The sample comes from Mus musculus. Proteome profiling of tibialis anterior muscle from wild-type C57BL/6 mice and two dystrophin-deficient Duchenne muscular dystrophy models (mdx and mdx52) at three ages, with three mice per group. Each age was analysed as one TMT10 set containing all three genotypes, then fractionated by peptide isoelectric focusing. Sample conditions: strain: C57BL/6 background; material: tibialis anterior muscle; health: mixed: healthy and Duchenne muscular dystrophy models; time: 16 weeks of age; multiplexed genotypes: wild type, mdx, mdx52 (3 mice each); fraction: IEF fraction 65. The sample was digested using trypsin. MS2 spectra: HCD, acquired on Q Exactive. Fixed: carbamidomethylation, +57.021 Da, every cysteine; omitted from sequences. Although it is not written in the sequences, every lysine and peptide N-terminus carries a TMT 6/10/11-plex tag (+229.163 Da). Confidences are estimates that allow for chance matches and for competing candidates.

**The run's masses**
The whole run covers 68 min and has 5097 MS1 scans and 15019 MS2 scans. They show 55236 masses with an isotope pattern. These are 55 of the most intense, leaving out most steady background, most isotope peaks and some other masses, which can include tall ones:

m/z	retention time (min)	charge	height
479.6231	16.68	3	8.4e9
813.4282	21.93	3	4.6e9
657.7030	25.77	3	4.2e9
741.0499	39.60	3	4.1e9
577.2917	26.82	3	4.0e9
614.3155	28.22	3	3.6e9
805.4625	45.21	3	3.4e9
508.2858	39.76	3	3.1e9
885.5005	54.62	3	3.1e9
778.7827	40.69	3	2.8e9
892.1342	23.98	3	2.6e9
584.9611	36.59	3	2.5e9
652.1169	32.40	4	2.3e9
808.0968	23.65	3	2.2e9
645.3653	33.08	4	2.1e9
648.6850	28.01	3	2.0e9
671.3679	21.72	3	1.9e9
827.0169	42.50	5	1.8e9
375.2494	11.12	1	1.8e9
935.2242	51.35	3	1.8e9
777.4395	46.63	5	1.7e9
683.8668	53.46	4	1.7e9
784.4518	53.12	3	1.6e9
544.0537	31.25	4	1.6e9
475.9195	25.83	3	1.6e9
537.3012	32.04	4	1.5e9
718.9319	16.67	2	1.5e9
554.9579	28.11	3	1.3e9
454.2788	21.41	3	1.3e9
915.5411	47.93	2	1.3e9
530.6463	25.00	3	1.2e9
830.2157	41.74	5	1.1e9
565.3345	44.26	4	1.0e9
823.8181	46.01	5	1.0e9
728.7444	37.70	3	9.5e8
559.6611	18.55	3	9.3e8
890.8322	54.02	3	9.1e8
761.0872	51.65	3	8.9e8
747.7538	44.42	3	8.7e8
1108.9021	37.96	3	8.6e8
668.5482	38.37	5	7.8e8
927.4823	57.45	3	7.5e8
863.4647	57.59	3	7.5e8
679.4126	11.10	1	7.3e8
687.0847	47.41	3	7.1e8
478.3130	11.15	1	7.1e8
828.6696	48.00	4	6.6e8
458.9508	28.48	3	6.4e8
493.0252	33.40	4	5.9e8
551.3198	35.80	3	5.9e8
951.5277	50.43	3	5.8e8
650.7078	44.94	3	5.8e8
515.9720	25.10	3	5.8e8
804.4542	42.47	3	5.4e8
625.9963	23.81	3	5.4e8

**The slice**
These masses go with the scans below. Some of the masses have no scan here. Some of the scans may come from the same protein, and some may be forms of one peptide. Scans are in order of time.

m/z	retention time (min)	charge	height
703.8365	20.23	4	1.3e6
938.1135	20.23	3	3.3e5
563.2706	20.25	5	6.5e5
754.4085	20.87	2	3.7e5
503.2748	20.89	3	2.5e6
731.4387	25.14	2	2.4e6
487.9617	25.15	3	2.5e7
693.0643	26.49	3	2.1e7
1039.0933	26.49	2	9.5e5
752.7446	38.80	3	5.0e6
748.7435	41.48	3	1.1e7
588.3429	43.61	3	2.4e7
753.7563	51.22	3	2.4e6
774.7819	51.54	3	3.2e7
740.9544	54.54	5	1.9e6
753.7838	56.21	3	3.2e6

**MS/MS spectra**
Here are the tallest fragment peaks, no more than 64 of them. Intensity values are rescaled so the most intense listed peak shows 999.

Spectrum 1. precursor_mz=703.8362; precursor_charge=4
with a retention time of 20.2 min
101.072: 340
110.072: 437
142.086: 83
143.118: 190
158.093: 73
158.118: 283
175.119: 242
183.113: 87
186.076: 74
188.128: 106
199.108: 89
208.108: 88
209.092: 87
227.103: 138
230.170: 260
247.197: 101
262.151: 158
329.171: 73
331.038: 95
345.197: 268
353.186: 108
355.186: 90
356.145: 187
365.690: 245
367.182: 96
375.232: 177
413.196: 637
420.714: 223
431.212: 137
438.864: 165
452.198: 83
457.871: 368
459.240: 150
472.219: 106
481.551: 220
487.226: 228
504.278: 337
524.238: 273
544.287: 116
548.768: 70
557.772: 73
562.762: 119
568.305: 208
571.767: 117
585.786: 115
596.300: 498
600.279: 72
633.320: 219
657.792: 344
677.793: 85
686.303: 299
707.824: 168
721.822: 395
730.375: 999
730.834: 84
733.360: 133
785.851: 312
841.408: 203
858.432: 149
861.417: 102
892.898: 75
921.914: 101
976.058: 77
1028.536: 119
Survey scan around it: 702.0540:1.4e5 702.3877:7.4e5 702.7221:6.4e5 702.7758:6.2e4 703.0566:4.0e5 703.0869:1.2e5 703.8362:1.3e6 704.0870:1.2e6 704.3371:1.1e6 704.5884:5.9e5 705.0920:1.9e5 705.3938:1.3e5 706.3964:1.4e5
Fragment annotation: {"Q immonium": 101.072, "H immonium": 110.072, "y1-17": 158.093, "y1": 175.119, "internal-PE-28": 199.108, "internal-PE-18": 209.092, "internal-PE": 227.103, "tag ion": 230.170, "y2": 262.151, "b1": 345.197, "internal-PEE": 356.145, "y6^2+": 365.690, "b4^2+": 367.182, "y3": 375.232, "y7-18^2+": 420.714, "b5^2+": 431.212, "b10^3+": 438.864, "b11^3+": 457.871, "b2": 459.240, "b12^3+": 481.551, "y4": 504.278, "b13^3+": 524.238, "b8-18^2+": 562.762, "a3": 568.305, "b8^2+": 571.767, "b3": 596.300, "b9^2+": 600.279, "y5": 633.320, "b10^2+": 657.792, "b11-17^2+": 677.793, "b11^2+": 686.303, "b12^2+": 721.822, "y6": 730.375, "b4": 733.360, "b13^2+": 785.851, "y7-17": 841.408, "y7": 858.432, "b5": 861.417, "b15^2+": 892.898, "y9": 1028.536}
Sequence: DNHHQGSHGDGAQVN(+0.98)GIQPEEISR [0.95]

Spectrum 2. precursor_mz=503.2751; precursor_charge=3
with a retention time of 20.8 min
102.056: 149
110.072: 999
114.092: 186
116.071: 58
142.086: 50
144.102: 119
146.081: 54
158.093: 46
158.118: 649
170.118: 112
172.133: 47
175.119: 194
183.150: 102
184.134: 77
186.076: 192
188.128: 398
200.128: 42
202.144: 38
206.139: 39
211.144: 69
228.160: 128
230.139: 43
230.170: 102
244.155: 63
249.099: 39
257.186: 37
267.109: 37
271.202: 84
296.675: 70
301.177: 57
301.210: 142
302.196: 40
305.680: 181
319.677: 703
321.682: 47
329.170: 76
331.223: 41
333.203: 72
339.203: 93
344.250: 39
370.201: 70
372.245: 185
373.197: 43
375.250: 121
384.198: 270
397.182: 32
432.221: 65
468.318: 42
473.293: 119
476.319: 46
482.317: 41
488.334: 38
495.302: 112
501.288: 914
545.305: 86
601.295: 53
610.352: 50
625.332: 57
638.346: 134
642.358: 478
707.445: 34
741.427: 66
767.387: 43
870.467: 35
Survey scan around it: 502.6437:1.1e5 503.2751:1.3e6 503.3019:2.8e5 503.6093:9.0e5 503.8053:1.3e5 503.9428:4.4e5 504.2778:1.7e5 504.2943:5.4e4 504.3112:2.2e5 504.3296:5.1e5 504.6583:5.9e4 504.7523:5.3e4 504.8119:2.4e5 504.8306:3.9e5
Fragment annotation: {"E immonium": 102.056, "H immonium": 110.072, "y1-17": 158.093, "y1": 175.119, "internal-PL-28": 183.150, "internal-PL": 211.144, "tag ion": 230.170, "internal-EH-18": 249.099, "internal-EH": 267.109, "b1": 301.210, "b4^2+": 319.677, "y5^2+": 321.682, "internal-PLQ": 339.203, "a2": 344.250, "b2": 372.245, "b5^2+": 384.198, "y3": 432.221, "a3": 473.293, "b3": 501.288, "y4": 545.305, "a4": 610.352, "y5-17": 625.332, "b4": 638.346, "y5": 642.358, "y6": 741.427, "b5": 767.387, "y7": 870.467}
Sequence: AAEHEVPLQER [0.99]

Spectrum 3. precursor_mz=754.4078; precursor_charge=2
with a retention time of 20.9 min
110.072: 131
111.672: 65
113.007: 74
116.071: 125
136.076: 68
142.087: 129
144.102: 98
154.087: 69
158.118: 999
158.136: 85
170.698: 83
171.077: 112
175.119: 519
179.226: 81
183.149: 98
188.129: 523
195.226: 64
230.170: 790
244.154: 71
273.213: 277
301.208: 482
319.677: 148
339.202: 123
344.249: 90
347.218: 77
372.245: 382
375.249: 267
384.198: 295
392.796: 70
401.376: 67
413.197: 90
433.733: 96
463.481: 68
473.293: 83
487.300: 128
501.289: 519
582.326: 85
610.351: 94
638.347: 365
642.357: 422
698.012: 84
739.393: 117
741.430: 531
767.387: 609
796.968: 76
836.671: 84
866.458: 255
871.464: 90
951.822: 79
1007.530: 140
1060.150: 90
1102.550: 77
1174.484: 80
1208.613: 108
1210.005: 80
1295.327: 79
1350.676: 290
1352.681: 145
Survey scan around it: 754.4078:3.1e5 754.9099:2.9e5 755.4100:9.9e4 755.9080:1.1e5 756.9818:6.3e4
Same neutral mass as scan 2, in a different charge state and at about the same time. Recurring here: that scan's b2, b3, b4, b5, b5^2+, y1, y5 and y6.
Fragment annotation: {"H immonium": 110.072, "y1": 175.119, "tag ion": 230.170, "a1": 273.213, "b1": 301.208, "internal-PLQ": 339.202, "a2": 344.249, "b2": 372.245, "b5^2+": 384.198, "b6^2+": 433.733, "a3": 473.293, "b3": 501.289, "a4": 610.351, "b4": 638.347, "y5": 642.357, "a5": 739.393, "y6": 741.430, "b5": 767.387, "b6": 866.458, "y8": 1007.530}
Sequence: AAEHEVPLQER [0.99]

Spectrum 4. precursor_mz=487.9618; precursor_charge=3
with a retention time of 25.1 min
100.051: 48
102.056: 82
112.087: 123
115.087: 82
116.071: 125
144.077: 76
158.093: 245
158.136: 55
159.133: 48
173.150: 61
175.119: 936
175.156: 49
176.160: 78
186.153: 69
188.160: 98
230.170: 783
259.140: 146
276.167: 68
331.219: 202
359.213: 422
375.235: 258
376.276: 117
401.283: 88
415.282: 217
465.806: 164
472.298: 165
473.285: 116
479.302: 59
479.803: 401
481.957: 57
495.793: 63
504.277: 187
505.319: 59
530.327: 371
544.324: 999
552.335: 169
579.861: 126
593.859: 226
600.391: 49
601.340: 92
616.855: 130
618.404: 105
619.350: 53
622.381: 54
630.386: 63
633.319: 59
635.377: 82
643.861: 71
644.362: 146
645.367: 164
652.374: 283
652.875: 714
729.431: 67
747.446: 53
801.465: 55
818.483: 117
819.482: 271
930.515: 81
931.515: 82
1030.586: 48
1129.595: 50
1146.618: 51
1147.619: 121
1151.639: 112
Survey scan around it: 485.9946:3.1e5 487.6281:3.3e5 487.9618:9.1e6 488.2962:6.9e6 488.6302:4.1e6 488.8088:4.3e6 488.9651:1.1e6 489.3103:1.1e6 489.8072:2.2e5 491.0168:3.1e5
Fragment annotation: {"E immonium": 102.056, "R-17 immonium": 112.087, "y1-17": 158.093, "y1": 175.119, "tag ion": 230.170, "y2-17": 259.140, "y2": 276.167, "a1": 331.219, "b1": 359.213, "y3": 375.235, "b3^2+": 415.282, "b2": 472.298, "b4^2+": 479.803, "parent-18^3+": 481.957, "y6^2+": 495.793, "y4": 504.277, "b5^2+": 544.324, "y7^2+": 552.335, "b6^2+": 593.859, "internal-LKE": 600.391, "y5": 633.319, "b7-18^2+": 635.377, "internal-LKEE": 729.431}
Sequence: ELKEEVTR [0.99]

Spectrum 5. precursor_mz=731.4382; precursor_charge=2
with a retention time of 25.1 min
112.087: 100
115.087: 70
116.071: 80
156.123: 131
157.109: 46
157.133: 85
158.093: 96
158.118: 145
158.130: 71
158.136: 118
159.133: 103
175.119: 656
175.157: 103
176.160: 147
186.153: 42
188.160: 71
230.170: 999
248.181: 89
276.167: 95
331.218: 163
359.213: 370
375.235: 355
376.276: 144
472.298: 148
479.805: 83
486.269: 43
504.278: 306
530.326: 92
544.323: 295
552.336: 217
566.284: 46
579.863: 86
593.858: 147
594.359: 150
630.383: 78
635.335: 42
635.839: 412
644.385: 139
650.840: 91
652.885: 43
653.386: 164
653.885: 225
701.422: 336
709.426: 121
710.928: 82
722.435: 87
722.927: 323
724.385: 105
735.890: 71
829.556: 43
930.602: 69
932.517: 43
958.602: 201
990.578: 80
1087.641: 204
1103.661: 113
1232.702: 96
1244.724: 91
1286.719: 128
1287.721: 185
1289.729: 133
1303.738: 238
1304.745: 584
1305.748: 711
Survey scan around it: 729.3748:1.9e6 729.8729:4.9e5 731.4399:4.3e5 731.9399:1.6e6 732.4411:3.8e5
Same neutral mass as scan 4, at another charge and at about the same time. The peaks in common include scan 4's b4^2+, b5^2+, b6^2+, y1, y2, y3, y4 and y7^2+.
Fragment annotation: {"R-17 immonium": 112.087, "y1-18": 157.109, "y1-17": 158.093, "y1": 175.119, "tag ion": 230.170, "y2": 276.167, "a1": 331.218, "b1": 359.213, "y3": 375.235, "b2": 472.298, "b4^2+": 479.805, "y4-18": 486.269, "y4": 504.278, "b5^2+": 544.323, "y7^2+": 552.336, "b6^2+": 593.858, "b6^2+ M+1": 594.359, "b7^2+": 644.385, "parent-18^2+": 722.435, "parent-17^2+": 722.927, "b3": 829.556, "a4": 930.602, "b4": 958.602, "y6": 990.578, "b5": 1087.641, "y7": 1103.661}
Sequence: ELKEEVTR [0.99]

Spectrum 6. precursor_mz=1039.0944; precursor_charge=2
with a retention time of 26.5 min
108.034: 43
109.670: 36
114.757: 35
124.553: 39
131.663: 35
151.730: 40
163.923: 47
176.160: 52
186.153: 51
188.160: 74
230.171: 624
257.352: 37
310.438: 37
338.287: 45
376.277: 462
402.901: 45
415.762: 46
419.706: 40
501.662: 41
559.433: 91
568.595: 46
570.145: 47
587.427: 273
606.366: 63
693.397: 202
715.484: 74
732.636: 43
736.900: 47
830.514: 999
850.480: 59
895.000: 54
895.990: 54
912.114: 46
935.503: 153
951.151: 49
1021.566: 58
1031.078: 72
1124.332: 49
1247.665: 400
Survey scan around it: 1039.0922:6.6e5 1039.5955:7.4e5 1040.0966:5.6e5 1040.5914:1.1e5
Fragment annotation: {"tag ion": 230.171, "y1": 376.277, "a1": 559.433, "b1": 587.427, "y3": 606.366, "y4": 693.397, "b2": 715.484, "b3": 830.514, "y7": 1021.566, "y9": 1247.665}
Sequence: KQDPETNLSTEK [0.99]

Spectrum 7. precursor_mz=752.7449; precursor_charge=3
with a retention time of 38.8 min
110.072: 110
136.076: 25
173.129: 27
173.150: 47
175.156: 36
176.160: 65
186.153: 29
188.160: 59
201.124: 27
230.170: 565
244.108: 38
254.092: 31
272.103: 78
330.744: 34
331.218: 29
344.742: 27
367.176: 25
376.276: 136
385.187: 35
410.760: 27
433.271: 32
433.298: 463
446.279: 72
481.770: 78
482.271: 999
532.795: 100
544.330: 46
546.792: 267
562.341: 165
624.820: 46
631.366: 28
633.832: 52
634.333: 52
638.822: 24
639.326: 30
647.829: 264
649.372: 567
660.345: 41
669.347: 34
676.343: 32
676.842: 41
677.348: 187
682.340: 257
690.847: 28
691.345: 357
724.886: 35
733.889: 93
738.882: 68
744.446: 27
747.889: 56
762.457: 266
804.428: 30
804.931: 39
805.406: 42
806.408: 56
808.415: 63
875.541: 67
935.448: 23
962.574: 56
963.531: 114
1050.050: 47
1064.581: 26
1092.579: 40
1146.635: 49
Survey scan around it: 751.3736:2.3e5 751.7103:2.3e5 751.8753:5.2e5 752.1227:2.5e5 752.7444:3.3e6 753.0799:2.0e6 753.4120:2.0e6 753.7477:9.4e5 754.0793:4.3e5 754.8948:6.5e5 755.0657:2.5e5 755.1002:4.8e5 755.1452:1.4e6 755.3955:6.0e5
Fragment annotation: {"internal-SI-28": 173.129, "internal-SI": 201.124, "tag ion": 230.170, "b1": 331.218, "b2^2+": 344.742, "y1": 376.276, "y2": 433.298, "b4^2+": 482.271, "y3-18": 544.330, "b5^2+": 546.792, "y3": 562.341, "y4-18": 631.366, "b6-18^2+": 638.822, "b6-18^2+ M+1": 639.326, "b6^2+": 647.829, "y4": 649.372, "b7-18^2+": 682.340, "b7^2+": 691.345, "b8-18^2+": 738.882, "y5-18": 744.446, "b8^2+": 747.889, "y5": 762.457, "b9^2+": 804.428, "b9^2+ M+1": 804.931, "y6": 875.541, "y7": 962.574, "b4": 963.531, "a5": 1064.581, "b5": 1092.579, "y8-18": 1146.635}
Sequence: TKCDEW(+15.99)SIISEGK [0.90]

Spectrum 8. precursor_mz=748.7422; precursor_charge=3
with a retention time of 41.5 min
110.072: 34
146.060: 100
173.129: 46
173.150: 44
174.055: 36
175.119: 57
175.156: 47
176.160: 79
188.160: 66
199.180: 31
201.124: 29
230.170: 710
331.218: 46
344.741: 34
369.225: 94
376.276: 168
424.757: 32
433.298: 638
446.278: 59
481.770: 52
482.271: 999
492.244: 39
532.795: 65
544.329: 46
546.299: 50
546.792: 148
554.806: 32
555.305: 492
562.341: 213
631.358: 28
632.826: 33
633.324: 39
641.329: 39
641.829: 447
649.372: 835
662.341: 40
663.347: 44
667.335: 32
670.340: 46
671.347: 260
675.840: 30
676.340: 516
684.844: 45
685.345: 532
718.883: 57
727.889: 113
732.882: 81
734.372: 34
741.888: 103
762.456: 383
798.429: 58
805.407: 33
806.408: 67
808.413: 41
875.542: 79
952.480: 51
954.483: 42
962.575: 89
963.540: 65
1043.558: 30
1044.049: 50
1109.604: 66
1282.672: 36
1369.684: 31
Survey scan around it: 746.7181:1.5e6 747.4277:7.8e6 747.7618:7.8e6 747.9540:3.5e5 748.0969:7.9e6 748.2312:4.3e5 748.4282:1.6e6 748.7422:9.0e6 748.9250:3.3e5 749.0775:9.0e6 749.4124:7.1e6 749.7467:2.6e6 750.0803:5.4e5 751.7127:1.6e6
Relative to scan 7, this peptide measures about 12.01 Da lighter. Shared peaks include that scan's b5^2+, y1, y2, y3, y4, y5, y6 and y7. Moved by the same mass, divided by the ion's charge: scan 7's b6^2+ to 641.829, b7^2+ to 685.345, b8^2+ to 741.888, b9^2+ to 798.429.
Fragment annotation: {"internal-SI-28": 173.129, "internal-SI": 201.124, "tag ion": 230.170, "b1": 331.218, "b2^2+": 344.741, "y1": 376.276, "b3^2+": 424.757, "y2": 433.298, "b4^2+": 482.271, "y3-18": 544.329, "b5^2+": 546.792, "y3": 562.341, "y4-18": 631.358, "b6-18^2+": 632.826, "internal-KCD": 633.324, "b6^2+": 641.829, "y4": 649.372, "b7-18^2+": 676.340, "b7^2+": 685.345, "b8-18^2+": 732.882, "b8^2+": 741.888, "y5": 762.456, "b9^2+": 798.429, "y6": 875.542, "y7": 962.575, "b4": 963.540, "b7": 1369.684}
Sequence: TKCDEW(+3.99)SIISEGK [0.90]

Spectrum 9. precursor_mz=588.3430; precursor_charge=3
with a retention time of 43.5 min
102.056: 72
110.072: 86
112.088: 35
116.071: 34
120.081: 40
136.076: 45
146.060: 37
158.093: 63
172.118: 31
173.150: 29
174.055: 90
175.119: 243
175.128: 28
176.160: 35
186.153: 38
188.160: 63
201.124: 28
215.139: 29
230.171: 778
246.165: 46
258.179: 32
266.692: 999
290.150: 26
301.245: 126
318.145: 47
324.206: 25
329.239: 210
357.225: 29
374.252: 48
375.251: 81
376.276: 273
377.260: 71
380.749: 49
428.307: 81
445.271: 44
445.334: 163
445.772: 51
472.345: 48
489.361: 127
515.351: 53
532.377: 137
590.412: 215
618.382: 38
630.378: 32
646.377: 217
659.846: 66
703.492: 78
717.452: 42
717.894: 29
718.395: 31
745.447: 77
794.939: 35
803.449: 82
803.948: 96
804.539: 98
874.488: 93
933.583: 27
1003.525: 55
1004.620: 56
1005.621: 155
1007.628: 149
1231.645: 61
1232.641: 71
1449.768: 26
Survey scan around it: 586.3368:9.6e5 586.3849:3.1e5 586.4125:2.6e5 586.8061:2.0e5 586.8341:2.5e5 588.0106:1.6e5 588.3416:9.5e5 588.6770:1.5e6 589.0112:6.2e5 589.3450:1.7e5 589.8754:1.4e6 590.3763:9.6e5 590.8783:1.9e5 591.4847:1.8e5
Fragment annotation: {"E immonium": 102.056, "R-17 immonium": 112.088, "y1-17": 158.093, "y1": 175.119, "tag ion": 230.171, "y2-17^2+": 258.179, "y2^2+": 266.692, "internal-VW(+31.99)-28": 290.150, "a1": 301.245, "internal-VW(+31.99)": 318.145, "y3^2+": 324.206, "b1": 329.239, "y4^2+": 380.749, "b2": 428.307, "y5^2+": 445.271, "y2-17": 515.351, "y2": 532.377, "a3": 618.382, "y3-17": 630.378, "b3": 646.377, "y8-17^2+": 659.846, "a4": 717.452, "y9^2+": 717.894, "y9^2+ M+1": 718.395, "b4": 745.447, "b5": 874.488, "b6": 1003.525, "b8": 1231.645, "b8 M+1": 1232.641}
Sequence: VVW(+31.99)VEEIDKR [0.45]; or VVW(+31.99)VEELDKR [0.45]
Leucine and isoleucine cannot be told apart here.

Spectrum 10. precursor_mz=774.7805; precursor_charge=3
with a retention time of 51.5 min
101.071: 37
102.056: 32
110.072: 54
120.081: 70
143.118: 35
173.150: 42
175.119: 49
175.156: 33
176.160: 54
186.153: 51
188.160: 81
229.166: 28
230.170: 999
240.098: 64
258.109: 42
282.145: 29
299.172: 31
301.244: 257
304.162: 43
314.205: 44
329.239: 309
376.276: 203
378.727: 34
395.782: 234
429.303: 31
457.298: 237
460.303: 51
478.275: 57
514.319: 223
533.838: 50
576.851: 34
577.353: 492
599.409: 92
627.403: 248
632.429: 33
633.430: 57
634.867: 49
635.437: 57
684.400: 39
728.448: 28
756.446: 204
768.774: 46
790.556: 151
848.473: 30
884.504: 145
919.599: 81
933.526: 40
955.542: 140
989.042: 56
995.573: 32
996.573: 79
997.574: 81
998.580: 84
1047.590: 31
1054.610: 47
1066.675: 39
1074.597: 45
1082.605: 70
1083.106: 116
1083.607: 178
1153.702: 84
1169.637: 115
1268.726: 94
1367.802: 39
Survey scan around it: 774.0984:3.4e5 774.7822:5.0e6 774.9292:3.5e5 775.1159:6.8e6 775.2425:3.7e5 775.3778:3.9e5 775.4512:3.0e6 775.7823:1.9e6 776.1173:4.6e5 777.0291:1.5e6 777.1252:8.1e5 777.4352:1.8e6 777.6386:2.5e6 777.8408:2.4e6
Fragment annotation: {"Q immonium": 101.071, "E immonium": 102.056, "F immonium": 120.081, "tag ion": 230.170, "internal-EQ-18": 240.098, "internal-EQ": 258.109, "internal-QGL": 299.172, "a1": 301.244, "b1": 329.239, "y1": 376.276, "y3^2+": 395.782, "a2": 429.303, "b2": 457.298, "y4^2+": 460.303, "b3": 514.319, "y5^2+": 533.838, "y6^2+": 577.353, "a4": 599.409, "b4": 627.403, "y7^2+": 634.867, "y8^2+": 684.400, "a5": 728.448, "b5": 756.446, "parent-18^3+": 768.774, "y3": 790.556, "y11^2+": 848.473, "b6": 884.504, "y4": 919.599, "y13^2+": 933.526, "b7": 955.542, "y14-17^2+": 989.042, "b8": 1054.610, "y5": 1066.675, "y6": 1153.702, "b9": 1169.637, "y7": 1268.726, "y8": 1367.802}
Sequence: VQGLEQAVDSFEGKK [0.99]

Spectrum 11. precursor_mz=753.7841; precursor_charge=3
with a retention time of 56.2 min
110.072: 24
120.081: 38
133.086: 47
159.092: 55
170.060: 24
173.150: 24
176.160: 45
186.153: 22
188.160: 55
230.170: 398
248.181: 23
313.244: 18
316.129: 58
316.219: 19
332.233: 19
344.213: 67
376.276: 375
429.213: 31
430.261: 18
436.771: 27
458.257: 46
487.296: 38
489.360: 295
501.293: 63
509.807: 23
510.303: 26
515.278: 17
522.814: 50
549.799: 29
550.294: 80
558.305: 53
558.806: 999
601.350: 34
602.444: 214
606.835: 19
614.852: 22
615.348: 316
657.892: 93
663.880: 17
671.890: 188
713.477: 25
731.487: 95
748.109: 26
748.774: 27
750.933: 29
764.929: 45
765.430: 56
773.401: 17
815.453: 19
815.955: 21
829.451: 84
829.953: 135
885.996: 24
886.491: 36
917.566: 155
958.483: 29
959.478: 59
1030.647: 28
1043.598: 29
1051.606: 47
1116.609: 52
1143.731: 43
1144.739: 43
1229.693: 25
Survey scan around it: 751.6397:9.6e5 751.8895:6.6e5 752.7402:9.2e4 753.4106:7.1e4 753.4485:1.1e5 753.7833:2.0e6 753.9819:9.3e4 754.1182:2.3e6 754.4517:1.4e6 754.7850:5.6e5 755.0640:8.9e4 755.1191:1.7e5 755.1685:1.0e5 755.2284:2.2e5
Fragment annotation: {"W immonium": 159.092, "tag ion": 230.170, "internal-WE": 316.129, "a1": 316.219, "b1": 344.213, "y1": 376.276, "internal-IWE": 429.213, "a2": 430.261, "b4^2+": 436.771, "b2": 458.257, "y2": 489.360, "b5^2+": 501.293, "b3": 515.278, "b6-18^2+": 549.799, "b6-17^2+": 550.294, "b6^2+": 558.806, "y3": 602.444, "b7-17^2+": 606.835, "b7^2+": 615.348, "b8^2+": 671.890, "y4-18": 713.477, "y4": 731.487, "parent-17^3+": 748.109, "b9^2+": 764.929, "b9^2+ M+1": 765.430, "b10^2+": 829.451, "b10^2+ M+1": 829.953, "b11^2+": 885.996, "b11^2+ M+1": 886.491, "y5": 917.566, "y6": 1030.647, "b6": 1116.609, "y7": 1143.731, "y7 M+1": 1144.739, "b7": 1229.693}
Sequence: NNGKEDLIWEILK [0.99]

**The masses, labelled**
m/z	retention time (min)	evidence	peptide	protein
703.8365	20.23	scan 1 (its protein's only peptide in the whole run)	DNHHQGSHGDGAQVN(+0.98)GIQPEEISR	Uso1 (rests on one peptide)
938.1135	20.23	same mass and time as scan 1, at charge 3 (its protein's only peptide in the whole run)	DNHHQGSHGDGAQVN(+0.98)GIQPEEISR	Uso1 (rests on one peptide)
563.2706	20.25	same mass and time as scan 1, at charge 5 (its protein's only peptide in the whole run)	DNHHQGSHGDGAQVN(+0.98)GIQPEEISR	Uso1 (rests on one peptide)
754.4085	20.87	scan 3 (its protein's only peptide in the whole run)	AAEHEVPLQER	Relch (rests on one peptide)
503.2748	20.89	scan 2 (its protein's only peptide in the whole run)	AAEHEVPLQER	Relch (rests on one peptide)
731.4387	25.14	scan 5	ELKEEVTR	Kif1b
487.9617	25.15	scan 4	ELKEEVTR	Kif1b
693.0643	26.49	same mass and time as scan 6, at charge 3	KQDPETNLSTEK	Kif1b
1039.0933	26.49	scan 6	KQDPETNLSTEK	Kif1b
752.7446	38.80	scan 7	TKCDEW(+15.99)SIISEGK	Tf
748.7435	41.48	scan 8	TKCDEW(+3.99)SIISEGK	Tf
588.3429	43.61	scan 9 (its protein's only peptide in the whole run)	VVW(+31.99)VEEIDKR (I or L uncertain)	Ddx3x (or a close relative) (rests on one peptide)
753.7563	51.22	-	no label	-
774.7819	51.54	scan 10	VQGLEQAVDSFEGKK	Bag3
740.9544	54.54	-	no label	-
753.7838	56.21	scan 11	NNGKEDLIWEILK	Tf

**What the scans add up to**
- Scans 4, 5 and 6: 2 peptides of Kinesin-like protein KIF1B (Kif1b, Q60575). These scans cover residues 229-240 and 371-378 of its 1816 residues.
- Scans 7, 8 and 11: 2 peptides of Serotransferrin (Tf, Q921I1). These scans cover residues 275-287 and 371-383 of its 697 residues.